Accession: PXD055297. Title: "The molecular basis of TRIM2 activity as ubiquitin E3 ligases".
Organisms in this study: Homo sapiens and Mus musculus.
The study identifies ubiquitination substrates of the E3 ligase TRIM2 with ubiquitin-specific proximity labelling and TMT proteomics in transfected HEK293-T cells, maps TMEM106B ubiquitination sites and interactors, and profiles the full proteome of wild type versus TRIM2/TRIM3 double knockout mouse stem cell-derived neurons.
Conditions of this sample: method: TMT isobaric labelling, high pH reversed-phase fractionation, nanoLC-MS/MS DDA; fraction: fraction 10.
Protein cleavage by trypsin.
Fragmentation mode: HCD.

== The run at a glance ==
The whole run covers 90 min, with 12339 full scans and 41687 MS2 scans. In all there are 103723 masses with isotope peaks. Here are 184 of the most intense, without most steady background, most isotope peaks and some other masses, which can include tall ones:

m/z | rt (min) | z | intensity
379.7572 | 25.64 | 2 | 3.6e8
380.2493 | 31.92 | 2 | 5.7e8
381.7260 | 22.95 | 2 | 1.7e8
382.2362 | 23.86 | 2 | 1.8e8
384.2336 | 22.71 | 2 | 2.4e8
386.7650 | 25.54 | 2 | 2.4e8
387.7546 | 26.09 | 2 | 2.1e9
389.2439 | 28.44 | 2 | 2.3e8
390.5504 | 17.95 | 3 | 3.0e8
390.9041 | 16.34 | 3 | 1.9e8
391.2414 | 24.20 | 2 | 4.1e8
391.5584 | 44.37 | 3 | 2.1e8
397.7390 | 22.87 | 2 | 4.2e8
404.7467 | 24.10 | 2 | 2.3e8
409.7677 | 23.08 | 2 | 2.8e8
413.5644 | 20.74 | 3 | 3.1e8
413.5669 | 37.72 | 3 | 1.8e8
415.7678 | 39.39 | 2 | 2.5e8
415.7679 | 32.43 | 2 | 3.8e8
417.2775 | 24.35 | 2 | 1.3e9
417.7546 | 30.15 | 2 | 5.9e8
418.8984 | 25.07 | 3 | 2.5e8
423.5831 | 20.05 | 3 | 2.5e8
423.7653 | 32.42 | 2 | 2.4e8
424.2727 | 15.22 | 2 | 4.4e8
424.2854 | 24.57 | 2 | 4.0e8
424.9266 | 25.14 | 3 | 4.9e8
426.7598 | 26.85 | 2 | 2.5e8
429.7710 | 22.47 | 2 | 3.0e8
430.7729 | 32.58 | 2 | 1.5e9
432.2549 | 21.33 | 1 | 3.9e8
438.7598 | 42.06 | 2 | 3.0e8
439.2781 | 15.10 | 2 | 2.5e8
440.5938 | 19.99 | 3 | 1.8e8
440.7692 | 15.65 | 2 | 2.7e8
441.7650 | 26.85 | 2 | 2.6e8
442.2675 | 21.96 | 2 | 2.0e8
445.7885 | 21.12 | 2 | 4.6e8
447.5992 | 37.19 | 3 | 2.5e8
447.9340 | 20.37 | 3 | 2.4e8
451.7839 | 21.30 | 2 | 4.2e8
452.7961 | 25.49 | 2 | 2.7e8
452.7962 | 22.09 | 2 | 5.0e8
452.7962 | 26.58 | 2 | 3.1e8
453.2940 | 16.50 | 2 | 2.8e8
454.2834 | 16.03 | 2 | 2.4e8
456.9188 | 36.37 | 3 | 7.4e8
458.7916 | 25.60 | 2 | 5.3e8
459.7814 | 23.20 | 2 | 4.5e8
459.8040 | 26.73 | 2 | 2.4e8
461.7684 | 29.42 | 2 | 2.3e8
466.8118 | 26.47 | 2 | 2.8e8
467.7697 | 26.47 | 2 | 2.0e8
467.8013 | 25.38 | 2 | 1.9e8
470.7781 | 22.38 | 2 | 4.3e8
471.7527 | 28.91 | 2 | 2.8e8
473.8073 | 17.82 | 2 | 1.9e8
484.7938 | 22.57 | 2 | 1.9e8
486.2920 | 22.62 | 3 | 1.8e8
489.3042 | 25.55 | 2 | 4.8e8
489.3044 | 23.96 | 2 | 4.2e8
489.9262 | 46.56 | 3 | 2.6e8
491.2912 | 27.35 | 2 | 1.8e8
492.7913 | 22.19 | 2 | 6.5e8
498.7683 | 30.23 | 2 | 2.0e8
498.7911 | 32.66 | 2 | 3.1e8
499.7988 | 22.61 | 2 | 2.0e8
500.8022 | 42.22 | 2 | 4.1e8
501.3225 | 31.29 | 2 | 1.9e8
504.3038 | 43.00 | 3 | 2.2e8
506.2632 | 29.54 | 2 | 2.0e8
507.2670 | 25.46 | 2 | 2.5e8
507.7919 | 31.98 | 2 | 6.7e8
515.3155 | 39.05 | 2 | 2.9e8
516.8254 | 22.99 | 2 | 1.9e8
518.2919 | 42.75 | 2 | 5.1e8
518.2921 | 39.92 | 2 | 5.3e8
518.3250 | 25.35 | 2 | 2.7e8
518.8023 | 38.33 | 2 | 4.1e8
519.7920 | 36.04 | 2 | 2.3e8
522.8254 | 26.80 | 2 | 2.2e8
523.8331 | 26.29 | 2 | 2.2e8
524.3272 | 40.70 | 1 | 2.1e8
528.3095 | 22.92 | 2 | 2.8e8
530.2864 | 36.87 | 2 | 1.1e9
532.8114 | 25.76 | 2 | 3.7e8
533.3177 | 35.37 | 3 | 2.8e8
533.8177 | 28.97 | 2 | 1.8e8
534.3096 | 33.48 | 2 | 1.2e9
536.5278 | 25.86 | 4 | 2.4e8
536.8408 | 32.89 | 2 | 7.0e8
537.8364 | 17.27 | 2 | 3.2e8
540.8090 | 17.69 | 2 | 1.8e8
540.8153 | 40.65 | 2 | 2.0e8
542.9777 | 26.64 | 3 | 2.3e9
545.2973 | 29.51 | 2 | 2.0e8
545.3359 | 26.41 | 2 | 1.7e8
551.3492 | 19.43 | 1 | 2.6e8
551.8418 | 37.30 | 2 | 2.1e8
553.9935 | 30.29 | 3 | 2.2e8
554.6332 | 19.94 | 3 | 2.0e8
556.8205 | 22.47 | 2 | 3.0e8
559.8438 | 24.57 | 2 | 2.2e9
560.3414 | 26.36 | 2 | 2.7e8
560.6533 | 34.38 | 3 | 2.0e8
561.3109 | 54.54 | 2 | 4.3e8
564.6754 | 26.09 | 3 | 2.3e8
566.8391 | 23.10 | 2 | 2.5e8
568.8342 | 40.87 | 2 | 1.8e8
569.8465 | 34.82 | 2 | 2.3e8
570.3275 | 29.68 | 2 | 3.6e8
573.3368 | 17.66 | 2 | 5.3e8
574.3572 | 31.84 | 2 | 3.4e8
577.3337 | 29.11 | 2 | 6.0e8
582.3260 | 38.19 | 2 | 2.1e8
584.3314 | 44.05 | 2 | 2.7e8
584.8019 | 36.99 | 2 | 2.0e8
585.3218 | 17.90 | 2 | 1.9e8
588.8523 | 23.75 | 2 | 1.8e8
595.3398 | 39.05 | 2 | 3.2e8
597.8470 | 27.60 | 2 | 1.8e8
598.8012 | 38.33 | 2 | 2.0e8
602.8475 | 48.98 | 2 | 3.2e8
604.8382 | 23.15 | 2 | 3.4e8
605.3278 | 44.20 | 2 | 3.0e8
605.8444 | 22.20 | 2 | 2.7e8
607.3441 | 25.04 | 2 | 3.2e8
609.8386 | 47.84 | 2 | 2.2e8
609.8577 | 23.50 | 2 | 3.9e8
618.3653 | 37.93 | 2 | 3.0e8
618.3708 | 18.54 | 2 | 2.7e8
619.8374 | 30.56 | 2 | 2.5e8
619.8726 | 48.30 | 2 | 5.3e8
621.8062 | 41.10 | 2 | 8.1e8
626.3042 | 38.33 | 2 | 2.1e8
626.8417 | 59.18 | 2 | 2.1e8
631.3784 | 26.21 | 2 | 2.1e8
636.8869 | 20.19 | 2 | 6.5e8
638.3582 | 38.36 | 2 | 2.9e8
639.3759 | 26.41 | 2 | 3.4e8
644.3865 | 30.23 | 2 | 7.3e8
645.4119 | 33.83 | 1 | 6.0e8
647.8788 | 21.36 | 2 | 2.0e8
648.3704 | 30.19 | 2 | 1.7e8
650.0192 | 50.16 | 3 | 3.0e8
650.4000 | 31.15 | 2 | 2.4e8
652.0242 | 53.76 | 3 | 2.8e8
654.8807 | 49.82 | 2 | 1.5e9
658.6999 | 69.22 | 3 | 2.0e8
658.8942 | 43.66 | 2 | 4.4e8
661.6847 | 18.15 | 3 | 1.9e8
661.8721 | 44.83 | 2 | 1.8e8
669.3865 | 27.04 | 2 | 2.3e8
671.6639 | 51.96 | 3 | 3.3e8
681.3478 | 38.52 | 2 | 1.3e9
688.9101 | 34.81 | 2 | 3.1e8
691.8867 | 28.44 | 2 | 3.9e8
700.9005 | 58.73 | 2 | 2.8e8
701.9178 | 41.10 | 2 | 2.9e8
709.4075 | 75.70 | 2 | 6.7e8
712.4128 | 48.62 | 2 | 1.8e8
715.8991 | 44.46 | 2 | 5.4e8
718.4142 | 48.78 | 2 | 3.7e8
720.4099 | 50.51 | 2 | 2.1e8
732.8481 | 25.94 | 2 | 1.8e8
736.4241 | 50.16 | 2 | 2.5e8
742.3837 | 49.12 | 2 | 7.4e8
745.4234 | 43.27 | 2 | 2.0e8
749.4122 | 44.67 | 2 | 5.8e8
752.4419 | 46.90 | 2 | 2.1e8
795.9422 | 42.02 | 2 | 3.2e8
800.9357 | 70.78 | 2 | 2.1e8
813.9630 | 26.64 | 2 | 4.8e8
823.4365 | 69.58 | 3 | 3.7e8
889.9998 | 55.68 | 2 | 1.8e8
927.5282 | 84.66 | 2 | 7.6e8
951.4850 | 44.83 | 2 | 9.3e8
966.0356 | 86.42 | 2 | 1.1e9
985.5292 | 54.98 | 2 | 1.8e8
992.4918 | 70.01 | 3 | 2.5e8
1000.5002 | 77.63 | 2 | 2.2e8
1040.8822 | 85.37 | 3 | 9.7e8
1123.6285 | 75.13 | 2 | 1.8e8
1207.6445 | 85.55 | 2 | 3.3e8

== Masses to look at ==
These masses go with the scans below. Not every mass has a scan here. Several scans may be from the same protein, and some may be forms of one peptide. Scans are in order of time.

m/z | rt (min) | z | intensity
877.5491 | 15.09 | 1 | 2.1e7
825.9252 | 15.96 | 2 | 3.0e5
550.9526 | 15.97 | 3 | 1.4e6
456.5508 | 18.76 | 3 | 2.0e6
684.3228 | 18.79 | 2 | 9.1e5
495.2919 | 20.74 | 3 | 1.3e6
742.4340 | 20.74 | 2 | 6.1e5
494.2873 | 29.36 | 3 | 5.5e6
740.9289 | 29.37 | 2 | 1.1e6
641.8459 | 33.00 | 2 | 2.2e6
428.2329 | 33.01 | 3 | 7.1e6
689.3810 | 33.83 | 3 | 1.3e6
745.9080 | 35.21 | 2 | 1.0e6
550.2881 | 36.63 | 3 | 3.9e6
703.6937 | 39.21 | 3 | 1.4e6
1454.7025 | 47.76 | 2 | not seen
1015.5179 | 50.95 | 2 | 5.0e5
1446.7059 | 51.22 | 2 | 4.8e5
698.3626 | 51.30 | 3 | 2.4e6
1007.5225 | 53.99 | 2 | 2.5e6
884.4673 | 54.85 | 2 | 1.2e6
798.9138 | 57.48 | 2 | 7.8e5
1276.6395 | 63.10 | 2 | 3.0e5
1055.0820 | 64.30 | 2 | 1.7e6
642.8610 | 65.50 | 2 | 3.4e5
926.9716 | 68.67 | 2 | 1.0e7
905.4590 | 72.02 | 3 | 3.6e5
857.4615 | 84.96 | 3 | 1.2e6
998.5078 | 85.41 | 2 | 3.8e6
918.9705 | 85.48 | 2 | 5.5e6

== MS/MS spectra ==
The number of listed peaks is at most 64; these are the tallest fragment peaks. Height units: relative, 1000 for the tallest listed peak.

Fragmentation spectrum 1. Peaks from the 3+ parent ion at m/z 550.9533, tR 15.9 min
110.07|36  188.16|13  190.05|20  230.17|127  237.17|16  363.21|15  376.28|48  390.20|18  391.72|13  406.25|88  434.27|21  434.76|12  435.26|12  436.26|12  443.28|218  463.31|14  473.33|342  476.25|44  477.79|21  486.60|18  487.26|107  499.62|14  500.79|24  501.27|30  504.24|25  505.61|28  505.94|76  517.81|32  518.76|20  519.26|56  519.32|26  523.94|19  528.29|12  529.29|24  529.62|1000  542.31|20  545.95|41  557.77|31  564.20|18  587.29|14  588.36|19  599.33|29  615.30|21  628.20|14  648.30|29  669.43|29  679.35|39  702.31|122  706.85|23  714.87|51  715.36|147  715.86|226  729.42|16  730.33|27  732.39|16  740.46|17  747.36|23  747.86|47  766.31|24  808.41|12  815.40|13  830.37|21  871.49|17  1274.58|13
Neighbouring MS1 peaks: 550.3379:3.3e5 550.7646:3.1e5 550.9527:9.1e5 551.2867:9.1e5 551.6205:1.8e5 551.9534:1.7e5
Candidates:
1. [TMT6plex]-C[Carbamidomethyl]NM[Oxidation]DQAGRPK[TMT6plex] (confidence 0.99)
From: DNA replication licensing factor MCM5 (Mcm5, P49718)
Annotated peaks:
  376.28 y1 +K[TMT6plex]
  473.33 y2 +P
  237.17 y2²⁺
  443.28 y6²⁺
  500.79 y7²⁺ +D
  390.20 b1 +[TMT6plex]-C[Carbamidomethyl]
  504.24 b2 +N
  766.31 b4 +M[Oxidation]D
  669.43 y4-NH3
  740.46 y5-NH3
  434.76 y6-NH3²⁺
  702.31 b4-CH4SO
  830.37 b5-CH4SO
  476.25 a2
  529.62 p-CH4SO³⁺
  230.17 tag ion
  435.26 y6-NH3²⁺+i

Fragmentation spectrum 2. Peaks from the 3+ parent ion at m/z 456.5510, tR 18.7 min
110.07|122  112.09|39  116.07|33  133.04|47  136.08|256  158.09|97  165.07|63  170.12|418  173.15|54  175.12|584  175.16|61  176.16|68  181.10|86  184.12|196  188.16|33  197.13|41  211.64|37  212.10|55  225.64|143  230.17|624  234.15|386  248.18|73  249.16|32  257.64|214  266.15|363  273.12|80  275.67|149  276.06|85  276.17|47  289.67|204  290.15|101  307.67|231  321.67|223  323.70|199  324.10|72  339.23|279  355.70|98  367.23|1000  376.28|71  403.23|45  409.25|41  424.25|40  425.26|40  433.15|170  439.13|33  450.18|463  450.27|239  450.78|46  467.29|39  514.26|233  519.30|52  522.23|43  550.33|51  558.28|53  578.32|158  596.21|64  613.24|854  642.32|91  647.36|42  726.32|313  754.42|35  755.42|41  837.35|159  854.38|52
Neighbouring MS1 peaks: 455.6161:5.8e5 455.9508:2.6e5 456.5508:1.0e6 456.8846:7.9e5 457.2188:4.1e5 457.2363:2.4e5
Candidates:
1. [TMT6plex]-HM[Oxidation]QLYC[Carbamidomethyl]DR (confidence 0.99)
From: DNA replication licensing factor MCM5 (Mcm5, P49718)
Annotated peaks:
  175.12 y1 +R
  290.15 y2 +D
  450.18 y3 +C[Carbamidomethyl]
  613.24 y4 +Y
  726.32 y5 +L
  854.38 y6 +Q
  367.23 b1 +[TMT6plex]-H
  184.12 b1²⁺
  514.26 b2 +M[Oxidation]
  257.64 b2²⁺
  642.32 b3 +Q
  321.67 b3²⁺
  158.09 y1-NH3
  273.12 y2-NH3
  433.15 y3-NH3
  596.21 y4-NH3
  837.35 y6-NH3
  450.27 b2-CH4SO
  578.32 b3-CH4SO
  339.23 a1
  276.06 internal C[Carbamidomethyl]D
  324.10 internal YC[Carbamidomethyl]
  439.13 internal YC[Carbamidomethyl]D
  110.07 imm. H
  112.09 imm. R-NH3
  133.04 imm. C(cam)
  136.08 imm. Y
  230.17 tag ion

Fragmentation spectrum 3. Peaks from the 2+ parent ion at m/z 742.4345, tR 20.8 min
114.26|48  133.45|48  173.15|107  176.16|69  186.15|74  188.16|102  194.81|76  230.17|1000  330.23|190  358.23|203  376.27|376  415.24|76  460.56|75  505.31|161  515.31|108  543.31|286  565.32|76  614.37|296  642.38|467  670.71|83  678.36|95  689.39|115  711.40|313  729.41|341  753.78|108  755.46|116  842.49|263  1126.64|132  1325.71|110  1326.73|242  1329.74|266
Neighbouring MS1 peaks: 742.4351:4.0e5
Candidates:
1. [TMT6plex]-QGQVISHEK[TMT6plex] (confidence 0.99)
From: Melanoma inhibitory activity protein 2 (Mia2, Q91ZV0)
Annotated peaks:
  376.27 y1 +K[TMT6plex]
  505.31 y2 +E
  729.41 y4 +SH
  1126.64 y8
  358.23 b1 +[TMT6plex]-Q
  415.24 b2 +G
  543.31 b3 +Q
  642.38 b4 +V
  755.46 b5 +I
  842.49 b6 +S
  711.40 y4-H2O
  330.23 a1
  515.31 a3
  230.17 tag ion

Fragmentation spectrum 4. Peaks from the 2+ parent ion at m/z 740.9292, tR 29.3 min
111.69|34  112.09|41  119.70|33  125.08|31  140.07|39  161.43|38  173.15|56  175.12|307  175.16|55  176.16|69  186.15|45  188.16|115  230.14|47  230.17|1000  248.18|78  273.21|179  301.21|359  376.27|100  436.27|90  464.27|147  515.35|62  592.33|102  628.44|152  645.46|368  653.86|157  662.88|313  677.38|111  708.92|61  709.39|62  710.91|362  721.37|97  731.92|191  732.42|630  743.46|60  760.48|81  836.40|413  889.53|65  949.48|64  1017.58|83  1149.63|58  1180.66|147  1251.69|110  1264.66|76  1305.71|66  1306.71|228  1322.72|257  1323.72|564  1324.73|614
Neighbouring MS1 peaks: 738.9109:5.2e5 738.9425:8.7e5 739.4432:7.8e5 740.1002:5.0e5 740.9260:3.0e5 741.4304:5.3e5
Candidates:
1. [TMT6plex]-AYQEDLK[TMT6plex]R (confidence 0.99)
From: WW domain-binding protein 4 (Wbp4, Q61048)
Annotated peaks:
  175.12 y1 +R
  645.46 y3 +LK[TMT6plex]
  760.48 y4 +D
  889.53 y5 +E
  1017.58 y6 +Q
  1180.66 y7 +Y
  301.21 b1 +[TMT6plex]-A
  464.27 b2 +Y
  592.33 b3 +Q
  721.37 b4 +E
  836.40 b5 +D
  949.48 b6 +L
  515.35 y2-NH3
  628.44 y3-NH3
  743.46 y4-NH3
  273.21 a1
  436.27 a2
  731.92 p-H2O²⁺
  732.42 p-NH3²⁺
  112.09 imm. R-NH3
  230.17 tag ion

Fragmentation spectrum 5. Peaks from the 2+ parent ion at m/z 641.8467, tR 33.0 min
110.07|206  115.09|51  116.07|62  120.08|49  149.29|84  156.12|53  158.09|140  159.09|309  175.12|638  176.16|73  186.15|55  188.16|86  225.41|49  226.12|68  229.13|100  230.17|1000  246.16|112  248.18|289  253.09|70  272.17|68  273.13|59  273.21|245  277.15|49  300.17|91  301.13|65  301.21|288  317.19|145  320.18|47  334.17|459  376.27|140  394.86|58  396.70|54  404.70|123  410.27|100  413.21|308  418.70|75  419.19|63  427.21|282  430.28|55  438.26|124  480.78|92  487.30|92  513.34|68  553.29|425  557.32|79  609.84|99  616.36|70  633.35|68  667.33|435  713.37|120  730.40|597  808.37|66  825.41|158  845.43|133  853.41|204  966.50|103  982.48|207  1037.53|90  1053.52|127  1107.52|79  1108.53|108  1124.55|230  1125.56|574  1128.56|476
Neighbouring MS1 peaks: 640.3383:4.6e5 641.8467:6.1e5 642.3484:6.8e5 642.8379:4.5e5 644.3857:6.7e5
Candidates:
1. [TMT6plex]-AHDNWLAAR (confidence 0.99)
From: Melanoma inhibitory activity protein 2 (Mia2, Q91ZV0)
Annotated peaks:
  175.12 y1 +R
  246.16 y2 +A
  317.19 y3 +A
  430.28 y4 +L
  730.40 y6 +NW
  845.43 y7 +D
  982.48 y8 +H
  301.21 b1 +[TMT6plex]-A
  438.26 b2 +H
  553.29 b3 +D
  667.33 b4 +N
  334.17 b4²⁺
  853.41 b5 +W
  427.21 b5²⁺
  966.50 b6 +L
  1037.53 b7 +A
  158.09 y1-NH3
  229.13 y2-NH3
  300.17 y3-NH3
  713.37 y6-NH3
  273.21 a1
  410.27 a2
  825.41 a5
  253.09 internal HD
  273.13 internal NW-CO
  301.13 internal NW
  110.07 imm. H
  159.09 imm. W
  230.17 tag ion

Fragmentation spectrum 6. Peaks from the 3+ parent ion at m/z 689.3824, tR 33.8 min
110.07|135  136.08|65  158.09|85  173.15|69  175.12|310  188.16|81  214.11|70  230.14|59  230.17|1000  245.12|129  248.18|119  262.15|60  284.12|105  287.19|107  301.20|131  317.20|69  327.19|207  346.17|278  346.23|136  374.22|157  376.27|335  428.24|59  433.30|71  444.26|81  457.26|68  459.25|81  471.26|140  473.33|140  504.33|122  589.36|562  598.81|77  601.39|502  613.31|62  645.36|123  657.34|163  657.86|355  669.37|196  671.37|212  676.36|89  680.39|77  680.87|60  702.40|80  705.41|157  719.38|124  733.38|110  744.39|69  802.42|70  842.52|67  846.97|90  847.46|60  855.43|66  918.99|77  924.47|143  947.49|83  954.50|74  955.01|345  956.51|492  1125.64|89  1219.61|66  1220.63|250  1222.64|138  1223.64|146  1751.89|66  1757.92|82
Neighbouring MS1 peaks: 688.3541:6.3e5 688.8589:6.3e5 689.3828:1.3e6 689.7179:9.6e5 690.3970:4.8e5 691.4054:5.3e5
Candidates:
1. [TMT6plex]-GSPGEAGRPGEAGLPGAK[TMT6plex] (confidence 0.90)
From: Collagen alpha-1(I) chain (Col1a1, P11087)
Annotated peaks:
  376.27 y1 +K[TMT6plex]
  504.33 y3 +GA
  601.39 y4 +P
  301.20 y4²⁺
  842.52 y7 +AGL
  1125.64 y10 +PGE
  705.41 y13²⁺ +AGR
  846.97 y16²⁺ +PGE
  287.19 b1 +[TMT6plex]-G
  374.22 b2 +S
  657.34 b5 +PGE
  471.26 b8²⁺ +AGR
  733.38 b14²⁺
  924.47 b8-NH3
  346.23 a2
  284.12 internal PGE
  230.17 tag ion

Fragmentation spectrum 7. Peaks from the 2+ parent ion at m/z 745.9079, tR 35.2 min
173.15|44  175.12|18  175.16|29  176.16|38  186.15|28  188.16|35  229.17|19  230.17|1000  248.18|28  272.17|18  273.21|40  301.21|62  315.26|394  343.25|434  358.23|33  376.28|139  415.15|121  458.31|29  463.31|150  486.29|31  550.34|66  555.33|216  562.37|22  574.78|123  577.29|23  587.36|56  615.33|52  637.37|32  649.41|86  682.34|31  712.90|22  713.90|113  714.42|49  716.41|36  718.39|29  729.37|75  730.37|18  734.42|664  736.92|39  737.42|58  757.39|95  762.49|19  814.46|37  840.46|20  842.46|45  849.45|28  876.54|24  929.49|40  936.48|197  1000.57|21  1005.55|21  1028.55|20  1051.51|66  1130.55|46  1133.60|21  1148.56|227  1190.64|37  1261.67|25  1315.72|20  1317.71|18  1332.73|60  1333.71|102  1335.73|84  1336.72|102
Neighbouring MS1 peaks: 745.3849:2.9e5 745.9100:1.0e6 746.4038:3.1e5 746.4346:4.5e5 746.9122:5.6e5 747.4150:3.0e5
Candidates:
1. [TMT6plex]-IPDSDPSSSK[TMT6plex] (confidence 0.99)
From: Squalene synthase (FDFT1, P37268, Homo sapiens)
Annotated peaks:
  376.28 y1 +K[TMT6plex]
  463.31 y2 +S
  550.34 y3 +S
  637.37 y4 +S
  734.42 y5 +P
  849.45 y6 +D
  936.48 y7 +S
  1051.51 y8 +D
  1148.56 y9 +P
  574.78 y9²⁺
  343.25 b1 +[TMT6plex]-I
  555.33 b3 +PD
  757.39 b5 +SD
  716.41 y5-H2O
  1130.55 y9-H2O
  315.26 a1
  415.15 internal PDSD
  230.17 tag ion
Likely interfering peptide: [TMT6plex]-AGQENISVSK[TMT6plex]/2 at m/z 745.93, with b2 358.23, b3 486.29, b4 615.33, y4 649.41, b5 729.37, y5 762.49, b6 842.46, y6 876.54, b7 929.49, b8 1028.55

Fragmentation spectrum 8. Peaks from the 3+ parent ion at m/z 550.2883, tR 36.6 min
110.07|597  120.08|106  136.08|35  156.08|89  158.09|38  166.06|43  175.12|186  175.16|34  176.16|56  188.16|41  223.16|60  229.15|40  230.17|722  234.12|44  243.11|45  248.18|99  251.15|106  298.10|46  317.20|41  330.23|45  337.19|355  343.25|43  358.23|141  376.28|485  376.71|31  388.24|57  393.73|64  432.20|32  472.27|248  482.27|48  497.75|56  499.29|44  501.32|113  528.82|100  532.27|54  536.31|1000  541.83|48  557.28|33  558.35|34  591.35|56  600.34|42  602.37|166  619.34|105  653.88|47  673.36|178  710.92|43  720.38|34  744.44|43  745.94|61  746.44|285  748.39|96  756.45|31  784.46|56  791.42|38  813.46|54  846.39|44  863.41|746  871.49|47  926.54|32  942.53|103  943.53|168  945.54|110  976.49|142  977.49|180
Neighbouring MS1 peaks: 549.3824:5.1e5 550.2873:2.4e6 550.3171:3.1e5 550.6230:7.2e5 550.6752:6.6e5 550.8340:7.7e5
Candidates:
1. [TMT6plex]-QNFEDLHC[Carbamidomethyl]K[TMT6plex] (confidence 0.99)
From: Rab GTPase-activating protein 1 (Rabgap1, A2AWA9)
Annotated peaks:
  376.28 y1 +K[TMT6plex]
  536.31 y2 +C[Carbamidomethyl]
  673.36 y3 +H
  337.19 y3²⁺
  393.73 y4²⁺ +L
  358.23 b1 +[TMT6plex]-Q
  472.27 b2 +N
  619.34 b3 +F
  748.39 b4 +E
  863.41 b5 +D
  976.49 b6 +L
  557.28 b7²⁺ +H
  846.39 b5-NH3
  330.23 a1
  591.35 a3
  223.16 internal LH-CO
  251.15 internal LH
  298.10 internal HC[Carbamidomethyl]
  110.07 imm. H
  120.08 imm. F
  230.17 tag ion
Likely interfering peptide: [TMT6plex]-SAITPGGLR/2 at m/z 550.83, with y1 175.12, b2 388.24, y5 499.29, b3 501.32, y6 600.34, b4 602.37, y8 784.46, b7 813.46

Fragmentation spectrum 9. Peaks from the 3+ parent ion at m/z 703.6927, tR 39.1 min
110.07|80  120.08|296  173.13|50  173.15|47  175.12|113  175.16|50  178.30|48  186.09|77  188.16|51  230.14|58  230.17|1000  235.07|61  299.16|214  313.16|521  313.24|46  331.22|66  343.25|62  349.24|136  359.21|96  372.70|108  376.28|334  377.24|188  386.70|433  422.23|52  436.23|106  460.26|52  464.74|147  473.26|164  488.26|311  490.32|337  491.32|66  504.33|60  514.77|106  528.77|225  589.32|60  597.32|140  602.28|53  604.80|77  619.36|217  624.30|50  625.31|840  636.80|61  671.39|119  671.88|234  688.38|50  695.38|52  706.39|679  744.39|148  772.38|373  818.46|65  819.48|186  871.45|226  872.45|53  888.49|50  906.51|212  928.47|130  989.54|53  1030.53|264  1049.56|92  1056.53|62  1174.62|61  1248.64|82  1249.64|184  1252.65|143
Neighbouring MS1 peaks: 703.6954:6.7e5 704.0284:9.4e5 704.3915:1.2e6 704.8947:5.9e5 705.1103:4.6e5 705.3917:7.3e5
Candidates:
1. [TMT6plex]-EEHFVGQM[Oxidation]SLSENK[TMT6plex] (confidence 0.99)
From: PDZ domain-containing protein 8 (Pdzd8, B9EJ80)
Annotated peaks:
  376.28 y1 +K[TMT6plex]
  490.32 y2 +N
  619.36 y3 +E
  706.39 y4 +S
  819.48 y5 +L
  906.51 y6 +S
  359.21 b1 +[TMT6plex]-E
  488.26 b2 +E
  625.31 b3 +H
  313.16 b3²⁺
  772.38 b4 +F
  386.70 b4²⁺
  871.45 b5 +V
  436.23 b5²⁺
  928.47 b6 +G
  464.74 b6²⁺
  1056.53 b7 +Q
  528.77 b7²⁺
  688.38 y4-H2O
  989.54 y7-CH4SO
  1174.62 y9-CH4SO
  636.80 b9-H2O²⁺
  331.22 a1
  460.26 a2
  597.32 a3
  744.39 a4
  186.09 internal GQ
  235.07 internal M[Oxidation]S
  110.07 imm. H
  120.08 imm. F
  230.17 tag ion

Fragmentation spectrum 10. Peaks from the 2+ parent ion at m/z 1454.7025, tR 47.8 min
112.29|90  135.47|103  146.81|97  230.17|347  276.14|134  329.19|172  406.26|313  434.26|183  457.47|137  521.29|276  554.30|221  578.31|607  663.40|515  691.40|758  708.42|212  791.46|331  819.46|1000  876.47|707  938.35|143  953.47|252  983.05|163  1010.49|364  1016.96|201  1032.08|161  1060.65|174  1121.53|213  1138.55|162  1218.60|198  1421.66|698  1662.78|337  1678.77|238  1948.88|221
Candidates:
1. [TMT6plex]-GFSGLQGPP[Oxidation]GSP[Oxidation]GSPGEQGPSGASGPAGPR (confidence 0.30)
From: Collagen alpha-1(I) chain (Col1a1, P11087), if the peptide is right
Annotated peaks:
  329.19 y3 +GPR
  554.30 y6 +GPA
  953.47 y11
  1010.49 y12 +G
  1138.55 y13 +Q
  1421.66 y16 +PGE
  1678.77 y19 +P[Oxidation]GS
  1016.96 y23²⁺
  434.26 b2 +[TMT6plex]-GF
  521.29 b3 +S
  578.31 b4 +G
  691.40 b5 +L
  819.46 b6 +Q
  876.47 b7 +G
  1121.53 y13-NH3
  406.26 a2
  663.40 a5
  230.17 tag ion

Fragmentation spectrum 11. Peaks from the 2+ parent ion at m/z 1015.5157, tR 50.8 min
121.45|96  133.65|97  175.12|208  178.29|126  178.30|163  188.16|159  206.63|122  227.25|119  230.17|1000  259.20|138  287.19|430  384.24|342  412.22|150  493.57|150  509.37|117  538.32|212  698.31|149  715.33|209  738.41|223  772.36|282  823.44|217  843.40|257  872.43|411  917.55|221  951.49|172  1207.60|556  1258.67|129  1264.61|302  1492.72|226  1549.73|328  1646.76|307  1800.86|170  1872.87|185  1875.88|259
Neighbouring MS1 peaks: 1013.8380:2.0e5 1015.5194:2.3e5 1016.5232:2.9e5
Candidates:
1. [TMT6plex]-GPPGPMGPPGLAGPP[Oxidation]GESGR (confidence 0.70)
From: Collagen alpha-1(I) chain (Col1a1, P11087), if the peptide is right
Annotated peaks:
  175.12 y1 +R
  715.33 y7
  772.36 y8 +G
  843.40 y9 +A
  1207.60 y13
  1264.61 y14 +G
  1492.72 y16 +PM
  1549.73 y17 +G
  872.43 y19²⁺ +PP
  287.19 b1 +[TMT6plex]-G
  384.24 b2 +P
  538.32 b4 +PG
  823.44 b7 +PMG
  1258.67 b12
  698.31 y7-NH3
  259.20 a1
  230.17 tag ion

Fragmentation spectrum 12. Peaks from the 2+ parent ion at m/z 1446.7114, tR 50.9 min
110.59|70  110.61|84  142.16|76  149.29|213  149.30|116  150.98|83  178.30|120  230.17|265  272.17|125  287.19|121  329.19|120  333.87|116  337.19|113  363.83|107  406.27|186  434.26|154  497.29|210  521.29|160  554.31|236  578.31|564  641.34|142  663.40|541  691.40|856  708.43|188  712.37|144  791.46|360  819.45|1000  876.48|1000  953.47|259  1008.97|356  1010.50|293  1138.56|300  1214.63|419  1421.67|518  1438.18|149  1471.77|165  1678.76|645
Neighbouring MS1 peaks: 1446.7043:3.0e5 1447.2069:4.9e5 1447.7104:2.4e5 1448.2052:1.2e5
Candidates:
1. [TMT6plex]-GFSGLQGPPGSP[Oxidation]GSPGEQGPSGASGPAGPR (confidence 0.70)
From: Collagen alpha-1(I) chain (Col1a1, P11087), if the peptide is right
Annotated peaks:
  272.17 y2 +PR
  329.19 y3 +G
  497.29 y5 +PA
  554.31 y6 +G
  641.34 y7 +S
  712.37 y8 +A
  953.47 y11 +PSG
  1010.50 y12 +G
  1138.56 y13 +Q
  1421.67 y16 +PGE
  1678.76 y19 +P[Oxidation]GS
  1008.97 y23²⁺
  287.19 b1 +[TMT6plex]-G
  434.26 b2 +F
  521.29 b3 +S
  578.31 b4 +G
  691.40 b5 +L
  819.45 b6 +Q
  876.48 b7 +G
  1214.63 b11
  406.27 a2
  663.40 a5
  791.46 a6
  1438.18 p-NH3²⁺
  230.17 tag ion

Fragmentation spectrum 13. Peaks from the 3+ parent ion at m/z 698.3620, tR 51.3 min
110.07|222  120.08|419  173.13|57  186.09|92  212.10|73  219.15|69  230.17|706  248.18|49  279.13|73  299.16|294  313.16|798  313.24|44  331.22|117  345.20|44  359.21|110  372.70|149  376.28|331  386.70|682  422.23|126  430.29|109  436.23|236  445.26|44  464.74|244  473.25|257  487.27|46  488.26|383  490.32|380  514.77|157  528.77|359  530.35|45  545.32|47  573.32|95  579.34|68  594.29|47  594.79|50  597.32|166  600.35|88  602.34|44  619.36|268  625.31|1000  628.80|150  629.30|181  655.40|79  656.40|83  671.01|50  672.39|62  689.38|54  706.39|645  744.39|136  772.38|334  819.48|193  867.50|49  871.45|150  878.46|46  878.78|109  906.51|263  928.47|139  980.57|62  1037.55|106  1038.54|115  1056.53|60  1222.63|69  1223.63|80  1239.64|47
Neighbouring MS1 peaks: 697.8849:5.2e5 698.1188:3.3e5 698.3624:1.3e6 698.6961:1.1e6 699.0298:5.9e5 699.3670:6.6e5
Against scan 9, the neutral mass is about 15.99 Da lighter. Shared peaks include that scan's b7, b7²⁺, y1, y2, y3, y4, y5 and y6.
Candidates:
1. [TMT6plex]-EEHFVGQMSLSENK[TMT6plex] (confidence 0.99)
From: PDZ domain-containing protein 8 (Pdzd8, B9EJ80)
Annotated peaks:
  376.28 y1 +K[TMT6plex]
  490.32 y2 +N
  619.36 y3 +E
  706.39 y4 +S
  819.48 y5 +L
  906.51 y6 +S
  1037.55 y7 +M
  1222.63 y9 +GQ
  359.21 b1 +[TMT6plex]-E
  488.26 b2 +E
  625.31 b3 +H
  313.16 b3²⁺
  772.38 b4 +F
  386.70 b4²⁺
  871.45 b5 +V
  436.23 b5²⁺
  928.47 b6 +G
  464.74 b6²⁺
  1056.53 b7 +Q
  528.77 b7²⁺
  594.29 b8²⁺ +M
  628.80 b9-H2O²⁺
  331.22 a1
  597.32 a3
  744.39 a4
  186.09 internal GQ
  110.07 imm. H
  120.08 imm. F
  230.17 tag ion
  594.79 b8²⁺+i
  629.30 b9-H2O²⁺+i
  1038.54 y7+i
  1223.63 y9+i

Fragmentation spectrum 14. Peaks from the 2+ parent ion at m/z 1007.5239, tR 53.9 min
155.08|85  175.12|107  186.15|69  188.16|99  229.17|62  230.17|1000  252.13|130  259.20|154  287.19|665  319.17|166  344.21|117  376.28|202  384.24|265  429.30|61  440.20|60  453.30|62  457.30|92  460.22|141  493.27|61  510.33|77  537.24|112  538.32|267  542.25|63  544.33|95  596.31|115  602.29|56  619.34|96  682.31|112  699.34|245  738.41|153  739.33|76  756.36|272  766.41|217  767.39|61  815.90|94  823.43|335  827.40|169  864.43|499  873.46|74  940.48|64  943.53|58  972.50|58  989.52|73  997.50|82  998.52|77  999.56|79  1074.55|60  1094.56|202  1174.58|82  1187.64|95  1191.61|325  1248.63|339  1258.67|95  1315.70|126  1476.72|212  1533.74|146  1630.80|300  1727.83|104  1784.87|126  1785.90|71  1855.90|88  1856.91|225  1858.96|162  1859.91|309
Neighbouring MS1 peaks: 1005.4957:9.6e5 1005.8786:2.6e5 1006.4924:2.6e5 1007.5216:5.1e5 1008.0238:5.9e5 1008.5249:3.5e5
Candidates:
1. [TMT6plex]-GPPGPMGPPGLAGPPGESGR (confidence 0.99)
From: Collagen alpha-1(I) chain (Col1a1, P11087)
Annotated peaks:
  175.12 y1 +R
  319.17 y3 +SG
  602.29 y6 +PGE
  699.34 y7 +P
  756.36 y8 +G
  827.40 y9 +A
  940.48 y10 +L
  997.50 y11 +G
  1094.56 y12 +P
  1191.61 y13 +P
  596.31 y13²⁺
  1248.63 y14 +G
  1476.72 y16 +PM
  1533.74 y17 +G
  1630.80 y18 +P
  815.90 y18²⁺
  864.43 y19²⁺ +P
  287.19 b1 +[TMT6plex]-G
  384.24 b2 +P
  538.32 b4 +PG
  766.41 b6 +PM
  823.43 b7 +G
  1074.55 b10 +PPG
  1187.64 b11 +L
  1258.67 b12 +A
  1315.70 b13 +G
  682.31 y7-NH3
  739.33 y8-NH3
  1174.58 y13-NH3
  259.20 a1
  453.30 a3
  738.41 a6
  998.52 p-H2O²⁺
  155.08 internal PG
  252.13 internal PPG
  440.20 internal PGPMG
  493.27 internal PPGLAG
  537.24 internal PPGPMG
  230.17 tag ion

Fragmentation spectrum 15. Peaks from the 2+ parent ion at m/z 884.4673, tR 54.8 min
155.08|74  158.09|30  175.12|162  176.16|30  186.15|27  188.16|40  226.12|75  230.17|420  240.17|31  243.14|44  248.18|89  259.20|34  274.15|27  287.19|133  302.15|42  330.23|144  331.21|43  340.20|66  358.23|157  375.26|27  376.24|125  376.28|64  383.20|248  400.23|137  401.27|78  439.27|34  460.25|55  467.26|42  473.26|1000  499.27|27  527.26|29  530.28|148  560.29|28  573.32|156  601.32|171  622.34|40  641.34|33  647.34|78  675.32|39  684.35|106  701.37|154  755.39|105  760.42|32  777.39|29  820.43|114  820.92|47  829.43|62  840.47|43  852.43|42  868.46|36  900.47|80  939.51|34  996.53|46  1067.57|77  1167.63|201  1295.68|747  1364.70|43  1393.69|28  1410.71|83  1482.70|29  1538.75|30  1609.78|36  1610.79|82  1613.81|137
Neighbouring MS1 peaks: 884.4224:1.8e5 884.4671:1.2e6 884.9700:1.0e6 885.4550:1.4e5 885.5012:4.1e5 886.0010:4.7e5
Candidates:
1. [TMT6plex]-GAN[Deamidated]GAPGIAGAPGFPGAR (confidence 0.99)
From: Collagen alpha-1(I) chain (Col1a1, P11087)
Annotated peaks:
  175.12 y1 +R
  400.23 y4 +PGA
  701.37 y7 +PGF
  829.43 y9 +GA
  900.47 y10 +A
  1167.63 y13 +PGI
  1295.68 y15 +GA
  1410.71 y16 +N[Deamidated]
  287.19 b1 +[TMT6plex]-G
  358.23 b2 +A
  473.26 b3 +N[Deamidated]
  530.28 b4 +G
  601.32 b5 +A
  755.39 b7 +PG
  939.51 b9 +IA
  996.53 b10 +G
  1067.57 b11 +A
  158.09 y1-NH3
  383.20 y4-NH3
  684.35 y7-NH3
  1393.69 y16-NH3
  259.20 a1
  330.23 a2
  573.32 a5
  155.08 internal PG
  226.12 internal GAP
  302.15 internal PGF
  467.26 internal PGIAGA
  527.26 internal PGFPGA
  230.17 tag ion

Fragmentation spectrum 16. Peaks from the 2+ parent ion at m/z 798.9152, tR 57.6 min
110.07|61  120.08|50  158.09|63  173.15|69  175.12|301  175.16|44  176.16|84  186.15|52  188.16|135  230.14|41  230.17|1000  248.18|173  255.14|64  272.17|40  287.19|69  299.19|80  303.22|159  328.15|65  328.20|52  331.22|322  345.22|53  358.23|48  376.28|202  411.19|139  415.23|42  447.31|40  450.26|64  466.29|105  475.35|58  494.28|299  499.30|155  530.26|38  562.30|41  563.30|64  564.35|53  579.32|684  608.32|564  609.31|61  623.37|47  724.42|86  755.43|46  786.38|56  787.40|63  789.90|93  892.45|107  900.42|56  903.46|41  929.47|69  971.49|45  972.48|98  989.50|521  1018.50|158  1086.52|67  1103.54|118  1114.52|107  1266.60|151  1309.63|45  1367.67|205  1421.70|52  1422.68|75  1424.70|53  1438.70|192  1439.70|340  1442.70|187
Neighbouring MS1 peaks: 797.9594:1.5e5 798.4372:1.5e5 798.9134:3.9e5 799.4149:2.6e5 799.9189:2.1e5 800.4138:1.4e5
Candidates:
1. [TMT6plex]-TYNPPTDFSGLR (confidence 0.99)
From: Zinc finger FYVE domain-containing protein 1 (Zfyve1, Q810J8)
Annotated peaks:
  175.12 y1 +R
  345.22 y3 +GL
  579.32 y5 +FS
  892.45 y8 +PTD
  989.50 y9 +P
  1103.54 y10 +N
  1266.60 y11 +Y
  331.22 b1 +[TMT6plex]-T
  494.28 b2 +Y
  608.32 b3 +N
  903.46 b6 +PPT
  1018.50 b7 +D
  1309.63 b10 +FSG
  158.09 y1-NH3
  328.20 y3-NH3
  415.23 y4-NH3
  562.30 y5-NH3
  971.49 y9-H2O
  972.48 y9-NH3
  1086.52 y10-NH3
  303.22 a1
  466.29 a2
  789.90 p-H2O²⁺
  411.19 internal PPTD
  120.08 imm. F
  230.17 tag ion

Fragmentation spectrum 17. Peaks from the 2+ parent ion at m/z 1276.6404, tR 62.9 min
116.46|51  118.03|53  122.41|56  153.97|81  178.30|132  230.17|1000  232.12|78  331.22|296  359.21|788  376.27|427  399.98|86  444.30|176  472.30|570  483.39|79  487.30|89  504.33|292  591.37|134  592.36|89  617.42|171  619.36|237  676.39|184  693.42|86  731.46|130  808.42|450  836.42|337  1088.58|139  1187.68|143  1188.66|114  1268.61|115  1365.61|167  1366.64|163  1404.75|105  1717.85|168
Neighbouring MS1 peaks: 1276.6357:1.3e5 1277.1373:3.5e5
Candidates:
1. [TMT6plex]-ELFGC[Carbamidomethyl]PSETDVNNENLQK[TMT6plex] (confidence 0.99)
From: Xylosyl- and glucuronyltransferase LARGE1 (Large1, Q9Z1M7)
Annotated peaks:
  376.27 y1 +K[TMT6plex]
  504.33 y2 +Q
  617.42 y3 +L
  731.46 y4 +N
  1088.58 y7 +NNE
  359.21 b1 +[TMT6plex]-E
  472.30 b2 +L
  619.36 b3 +F
  676.39 b4 +G
  836.42 b5 +C[Carbamidomethyl]
  1365.61 b10
  487.30 y2-NH3
  331.22 a1
  444.30 a2
  591.37 a3
  808.42 a5
  230.17 tag ion

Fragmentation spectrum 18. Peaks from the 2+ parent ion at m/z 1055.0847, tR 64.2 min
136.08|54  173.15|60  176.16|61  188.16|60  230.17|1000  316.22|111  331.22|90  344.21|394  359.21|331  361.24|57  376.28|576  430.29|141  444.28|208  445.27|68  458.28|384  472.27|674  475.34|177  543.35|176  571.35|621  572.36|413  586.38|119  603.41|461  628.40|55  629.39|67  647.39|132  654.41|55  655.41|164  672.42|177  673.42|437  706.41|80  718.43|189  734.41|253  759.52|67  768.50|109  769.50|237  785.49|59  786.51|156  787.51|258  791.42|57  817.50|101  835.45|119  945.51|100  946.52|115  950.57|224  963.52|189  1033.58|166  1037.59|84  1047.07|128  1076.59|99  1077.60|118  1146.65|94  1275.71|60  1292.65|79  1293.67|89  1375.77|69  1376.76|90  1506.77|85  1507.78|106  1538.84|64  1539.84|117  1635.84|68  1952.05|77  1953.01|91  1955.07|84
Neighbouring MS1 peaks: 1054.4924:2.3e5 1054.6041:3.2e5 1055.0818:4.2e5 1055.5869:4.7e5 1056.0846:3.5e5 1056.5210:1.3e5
Candidates:
1. [TMT6plex]-NQVYTQLSEVDQVK[TMT6plex] (confidence 0.99)
From: Melanoma inhibitory activity protein 2 (Mia2, Q91ZV0)
Annotated peaks:
  376.28 y1 +K[TMT6plex]
  475.34 y2 +V
  603.41 y3 +Q
  718.43 y4 +D
  817.50 y5 +V
  946.52 y6 +E
  1033.58 y7 +S
  1146.65 y8 +L
  1375.77 y10 +TQ
  1538.84 y11 +Y
  344.21 b1 +[TMT6plex]-N
  472.27 b2 +Q
  571.35 b3 +V
  734.41 b4 +Y
  835.45 b5 +T
  963.52 b6 +Q
  1076.59 b7 +L
  1292.65 b9 +SE
  1506.77 b11 +VD
  586.38 y3-NH3
  945.51 b6-H2O
  316.22 a1
  444.28 a2
  543.35 a3
  706.41 a4
  136.08 imm. Y
  230.17 tag ion
  1077.60 b7+i
  1376.76 y10+i
  1507.78 b11+i
  1539.84 y11+i

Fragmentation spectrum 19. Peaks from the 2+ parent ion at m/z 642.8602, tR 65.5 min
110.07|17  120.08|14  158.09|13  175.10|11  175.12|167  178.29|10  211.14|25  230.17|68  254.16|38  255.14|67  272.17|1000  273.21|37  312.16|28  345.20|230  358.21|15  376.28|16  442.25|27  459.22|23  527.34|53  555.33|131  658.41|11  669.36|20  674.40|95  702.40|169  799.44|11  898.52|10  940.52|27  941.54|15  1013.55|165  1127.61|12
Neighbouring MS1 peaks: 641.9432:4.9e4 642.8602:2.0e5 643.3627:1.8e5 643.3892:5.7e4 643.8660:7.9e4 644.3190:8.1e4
Candidates:
1. [TMT6plex]-DPLFPVDPR (confidence 0.99)
From: Melanoma inhibitory activity protein 2 (Mia2, Q91ZV0)
Annotated peaks:
  175.12 y1 +R
  272.17 y2 +P
  940.52 y8
  345.20 b1 +[TMT6plex]-D
  442.25 b2 +P
  555.33 b3 +L
  702.40 b4 +F
  799.44 b5 +P
  898.52 b6 +V
  1013.55 b7 +D
  158.09 y1-NH3
  254.16 y2-H2O
  255.14 y2-NH3
  527.34 a3
  674.40 a4
  211.14 internal PL
  312.16 internal PVD
  358.21 internal PLF
  459.22 internal FPVD
  669.36 internal PLFPVD
  120.08 imm. F
  230.17 tag ion

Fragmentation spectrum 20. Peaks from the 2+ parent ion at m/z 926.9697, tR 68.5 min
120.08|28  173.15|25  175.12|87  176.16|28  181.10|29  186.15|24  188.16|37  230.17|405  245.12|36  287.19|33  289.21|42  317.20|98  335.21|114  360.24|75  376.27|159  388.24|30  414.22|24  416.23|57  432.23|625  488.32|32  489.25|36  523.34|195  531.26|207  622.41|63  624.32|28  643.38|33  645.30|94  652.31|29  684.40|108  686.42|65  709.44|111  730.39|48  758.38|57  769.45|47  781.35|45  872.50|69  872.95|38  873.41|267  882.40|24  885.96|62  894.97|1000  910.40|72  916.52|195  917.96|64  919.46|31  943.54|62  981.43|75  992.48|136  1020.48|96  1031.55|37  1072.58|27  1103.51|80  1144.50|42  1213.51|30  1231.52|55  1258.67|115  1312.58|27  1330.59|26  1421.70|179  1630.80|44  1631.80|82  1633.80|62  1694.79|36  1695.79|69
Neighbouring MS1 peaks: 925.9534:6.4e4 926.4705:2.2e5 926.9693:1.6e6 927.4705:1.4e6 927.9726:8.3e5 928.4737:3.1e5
Candidates:
1. [TMT6plex]-GEDNIDFM[Oxidation]PTILSR (confidence 0.99)
From: DNA replication licensing factor MCM5 (Mcm5, P49718)
Annotated peaks:
  175.12 y1 +R
  488.32 y4 +ILS
  686.42 y6 +PT
  287.19 b1 +[TMT6plex]-G
  416.23 b2 +E
  531.26 b3 +D
  645.30 b4 +N
  758.38 b5 +I
  873.41 b6 +D
  1020.48 b7 +F
  245.12 y2-NH3
  769.45 y7-CH4SO
  916.52 y8-CH4SO
  1031.55 y9-CH4SO
  1103.51 b8-CH4SO
  388.24 a2
  730.39 a5
  992.48 a7
  894.97 p-CH4SO²⁺
  917.96 p-H2O²⁺
  120.08 imm. F
  230.17 tag ion

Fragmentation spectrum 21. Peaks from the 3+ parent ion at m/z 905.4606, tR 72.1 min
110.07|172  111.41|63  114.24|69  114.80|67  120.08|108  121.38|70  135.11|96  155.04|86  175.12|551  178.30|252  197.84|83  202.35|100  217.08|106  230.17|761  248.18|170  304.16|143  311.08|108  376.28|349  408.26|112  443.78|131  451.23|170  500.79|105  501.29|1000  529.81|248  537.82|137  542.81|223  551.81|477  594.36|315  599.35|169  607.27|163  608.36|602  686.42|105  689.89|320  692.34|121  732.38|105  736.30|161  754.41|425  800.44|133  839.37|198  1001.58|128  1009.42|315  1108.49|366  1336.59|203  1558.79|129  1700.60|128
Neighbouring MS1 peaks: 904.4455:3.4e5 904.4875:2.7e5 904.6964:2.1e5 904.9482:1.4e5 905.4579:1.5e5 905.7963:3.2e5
Candidates:
1. [TMT6plex]-K[TMT6plex]NNADTLYEVVC[Carbamidomethyl]LESESER (confidence 0.99)
From: Rab GTPase-activating protein 1 (Rabgap1, A2AWA9)
Annotated peaks:
  175.12 y1 +R
  304.16 y2 +E
  607.27 y5 +SES
  736.30 y6 +E
  1009.42 y8 +C[Carbamidomethyl]L
  1108.49 y9 +V
  1336.59 y11 +EV
  408.26 b3²⁺ +[TMT6plex]-K[TMT6plex]NN
  443.78 b4²⁺ +A
  1001.58 b5 +D
  501.29 b5²⁺
  551.81 b6²⁺ +T
  608.36 b7²⁺ +L
  689.89 b8²⁺ +Y
  754.41 b9²⁺ +E
  542.81 b6-H2O²⁺
  599.35 b7-H2O²⁺
  217.08 internal DT
  230.17 tag ion

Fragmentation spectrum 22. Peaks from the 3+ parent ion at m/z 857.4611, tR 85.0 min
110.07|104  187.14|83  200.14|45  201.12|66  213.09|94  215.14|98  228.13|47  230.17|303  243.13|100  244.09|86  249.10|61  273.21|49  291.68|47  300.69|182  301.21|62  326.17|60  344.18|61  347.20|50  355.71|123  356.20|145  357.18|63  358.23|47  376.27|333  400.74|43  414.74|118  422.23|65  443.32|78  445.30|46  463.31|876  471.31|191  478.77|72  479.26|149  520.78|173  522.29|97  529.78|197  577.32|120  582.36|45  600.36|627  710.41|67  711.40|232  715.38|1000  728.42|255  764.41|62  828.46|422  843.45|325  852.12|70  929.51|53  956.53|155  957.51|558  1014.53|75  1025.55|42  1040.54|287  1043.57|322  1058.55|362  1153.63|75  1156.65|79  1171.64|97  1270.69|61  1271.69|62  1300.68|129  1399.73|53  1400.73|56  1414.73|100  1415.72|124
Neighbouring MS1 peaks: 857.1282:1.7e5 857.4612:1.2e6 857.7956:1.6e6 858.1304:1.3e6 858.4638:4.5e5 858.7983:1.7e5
Candidates:
1. [TMT6plex]-AGIEDIETLENLSLDQHSK[TMT6plex] (confidence 0.99)
From: PDZ domain-containing protein 8 (Pdzd8, B9EJ80)
Annotated peaks:
  376.27 y1 +K[TMT6plex]
  463.31 y2 +S
  300.69 y3²⁺ +H
  728.42 y4 +Q
  843.45 y5 +D
  422.23 y5²⁺
  956.53 y6 +L
  478.77 y6²⁺
  1043.57 y7 +S
  522.29 y7²⁺
  1156.65 y8 +L
  1270.69 y9 +N
  1399.73 y10 +E
  301.21 b1 +[TMT6plex]-A
  358.23 b2 +G
  471.31 b3 +I
  715.38 b5 +ED
  828.46 b6 +I
  957.51 b7 +E
  1058.55 b8 +T
  1171.64 b9 +L
  1300.68 b10 +E
  1414.73 b11 +N
  445.30 y2-H2O
  582.36 y3-H2O
  291.68 y3-H2O²⁺
  710.41 y4-H2O
  711.40 y4-NH3
  355.71 y4-H2O²⁺
  356.20 y4-NH3²⁺
  1025.55 y7-H2O
  1040.54 b8-H2O
  1153.63 b9-H2O
  273.21 a1
  443.32 a3
  929.51 a7
  187.14 internal TL-CO
  200.14 internal NL-CO
  201.12 internal LS
  215.14 internal TL
  228.13 internal NL
  243.13 internal IE
  244.09 internal EN
  326.17 internal IET-H2O
  344.18 internal IET
  357.18 internal LEN
  110.07 imm. H
  230.17 tag ion
  1271.69 y9+i
  1400.73 y10+i
  1415.72 b11+i

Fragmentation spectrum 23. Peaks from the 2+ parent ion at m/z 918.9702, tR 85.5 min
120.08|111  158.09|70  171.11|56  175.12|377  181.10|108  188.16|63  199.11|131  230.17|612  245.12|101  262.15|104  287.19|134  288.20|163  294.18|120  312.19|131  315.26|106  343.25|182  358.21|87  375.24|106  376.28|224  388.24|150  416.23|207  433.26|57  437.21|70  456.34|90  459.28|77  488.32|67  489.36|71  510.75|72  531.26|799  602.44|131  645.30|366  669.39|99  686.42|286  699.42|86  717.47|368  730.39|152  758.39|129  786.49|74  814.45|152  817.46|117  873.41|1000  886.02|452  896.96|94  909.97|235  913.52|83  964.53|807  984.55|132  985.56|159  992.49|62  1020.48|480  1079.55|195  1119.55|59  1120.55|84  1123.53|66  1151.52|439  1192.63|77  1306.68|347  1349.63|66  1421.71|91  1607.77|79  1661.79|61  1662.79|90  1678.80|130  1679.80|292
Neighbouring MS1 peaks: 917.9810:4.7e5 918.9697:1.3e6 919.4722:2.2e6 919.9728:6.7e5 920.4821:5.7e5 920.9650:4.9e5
Compared with scan 20, the neutral mass is about 16.00 Da lighter. The peaks in common include that scan's b3, b4, b5, b6, b7, y1, y4 and y6.
Candidates:
1. [TMT6plex]-GEDNIDFMPTILSR (confidence 0.99)
From: DNA replication licensing factor MCM5 (Mcm5, P49718)
Annotated peaks:
  175.12 y1 +R
  262.15 y2 +S
  375.24 y3 +L
  488.32 y4 +I
  686.42 y6 +PT
  817.46 y7 +M
  964.53 y8 +F
  1079.55 y9 +D
  1192.63 y10 +I
  1306.68 y11 +N
  1421.71 y12 +D
  287.19 b1 +[TMT6plex]-G
  416.23 b2 +E
  531.26 b3 +D
  645.30 b4 +N
  758.39 b5 +I
  873.41 b6 +D
  1020.48 b7 +F
  1151.52 b8 +M
  1349.63 b10 +PT
  158.09 y1-NH3
  245.12 y2-NH3
  358.21 y3-NH3
  669.39 y6-NH3
  388.24 a2
  730.39 a5
  992.49 a7
  1123.53 a8
  909.97 p-H2O²⁺
  171.11 internal PT-CO
  181.10 internal PT-H2O
  199.11 internal PT
  294.18 internal PTI-H2O
  312.19 internal PTI
  120.08 imm. F
  230.17 tag ion

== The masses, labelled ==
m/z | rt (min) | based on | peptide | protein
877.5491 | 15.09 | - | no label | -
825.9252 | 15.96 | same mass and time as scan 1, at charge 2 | [TMT6plex]-C[Carbamidomethyl]NM[Oxidation]DQAGRPK[TMT6plex] | Mcm5
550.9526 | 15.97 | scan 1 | [TMT6plex]-C[Carbamidomethyl]NM[Oxidation]DQAGRPK[TMT6plex] | Mcm5
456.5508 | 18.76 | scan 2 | [TMT6plex]-HM[Oxidation]QLYC[Carbamidomethyl]DR | Mcm5
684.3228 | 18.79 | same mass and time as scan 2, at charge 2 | [TMT6plex]-HM[Oxidation]QLYC[Carbamidomethyl]DR | Mcm5
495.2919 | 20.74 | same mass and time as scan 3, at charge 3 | [TMT6plex]-QGQVISHEK[TMT6plex] | Mia2
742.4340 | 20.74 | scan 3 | [TMT6plex]-QGQVISHEK[TMT6plex] | Mia2
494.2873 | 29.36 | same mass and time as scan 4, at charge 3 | [TMT6plex]-AYQEDLK[TMT6plex]R | Wbp4
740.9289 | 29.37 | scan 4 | [TMT6plex]-AYQEDLK[TMT6plex]R | Wbp4
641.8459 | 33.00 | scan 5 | [TMT6plex]-AHDNWLAAR | Mia2
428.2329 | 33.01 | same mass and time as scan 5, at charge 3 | [TMT6plex]-AHDNWLAAR | Mia2
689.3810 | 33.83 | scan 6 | [TMT6plex]-GSPGEAGRPGEAGLPGAK[TMT6plex] | Col1a1
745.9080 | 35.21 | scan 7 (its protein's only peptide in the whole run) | [TMT6plex]-IPDSDPSSSK[TMT6plex] | FDFT1 (rests on one peptide)
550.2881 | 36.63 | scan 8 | [TMT6plex]-QNFEDLHC[Carbamidomethyl]K[TMT6plex] | Rabgap1
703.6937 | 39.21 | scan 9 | [TMT6plex]-EEHFVGQM[Oxidation]SLSENK[TMT6plex] | Pdzd8
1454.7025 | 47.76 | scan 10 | [TMT6plex]-GFSGLQGPP[Oxidation]GSP[Oxidation]GSPGEQGPSGASGPAGPR (only a guess) | Col1a1, if the peptide is right
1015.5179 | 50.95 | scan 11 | [TMT6plex]-GPPGPMGPPGLAGPP[Oxidation]GESGR (uncertain) | Col1a1, if the peptide is right
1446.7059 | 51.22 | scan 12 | [TMT6plex]-GFSGLQGPPGSP[Oxidation]GSPGEQGPSGASGPAGPR (uncertain) | Col1a1, if the peptide is right
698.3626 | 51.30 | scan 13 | [TMT6plex]-EEHFVGQMSLSENK[TMT6plex] | Pdzd8
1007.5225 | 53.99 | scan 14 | [TMT6plex]-GPPGPMGPPGLAGPPGESGR | Col1a1
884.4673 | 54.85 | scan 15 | [TMT6plex]-GAN[Deamidated]GAPGIAGAPGFPGAR | Col1a1
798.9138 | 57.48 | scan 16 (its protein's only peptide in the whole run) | [TMT6plex]-TYNPPTDFSGLR | Zfyve1 (rests on one peptide)
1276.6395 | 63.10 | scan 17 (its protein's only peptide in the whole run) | [TMT6plex]-ELFGC[Carbamidomethyl]PSETDVNNENLQK[TMT6plex] | Large1 (rests on one peptide)
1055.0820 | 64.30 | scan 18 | [TMT6plex]-NQVYTQLSEVDQVK[TMT6plex] | Mia2
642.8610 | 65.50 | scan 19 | [TMT6plex]-DPLFPVDPR | Mia2
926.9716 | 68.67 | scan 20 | [TMT6plex]-GEDNIDFM[Oxidation]PTILSR | Mcm5
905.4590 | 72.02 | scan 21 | [TMT6plex]-K[TMT6plex]NNADTLYEVVC[Carbamidomethyl]LESESER | Rabgap1
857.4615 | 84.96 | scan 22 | [TMT6plex]-AGIEDIETLENLSLDQHSK[TMT6plex] | Pdzd8
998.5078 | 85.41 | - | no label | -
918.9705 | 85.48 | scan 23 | [TMT6plex]-GEDNIDFMPTILSR | Mcm5

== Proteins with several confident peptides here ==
- Scans 1, 2, 20 and 23: 3 peptides of DNA replication licensing factor MCM5 (Mcm5, P49718). These scans cover residues 197-206, 244-251 and 500-513 of its 734 residues.
- Scans 3, 5, 18 and 19: 4 peptides of Melanoma inhibitory activity protein 2 (Mia2, Q91ZV0). These scans cover residues 929-942, 1045-1053, 1055-1063 and 1294-1302 of its 1396 residues.
- Scans 6, 14 and 15: 3 peptides of Collagen alpha-1(I) chain (Col1a1, P11087). These scans cover residues 387-404, 510-527 and 984-1003 of its 1453 residues. Scans 10, 11 and 12 may belong here too.
- Scans 8 and 21: 2 peptides of Rab GTPase-activating protein 1 (Rabgap1, A2AWA9). These scans cover residues 460-478 and 681-689 of its 1064 residues.
- Scans 9, 13 and 22: 2 peptides of PDZ domain-containing protein 8 (Pdzd8, B9EJ80). These scans cover residues 820-833 and 1089-1107 of its 1147 residues.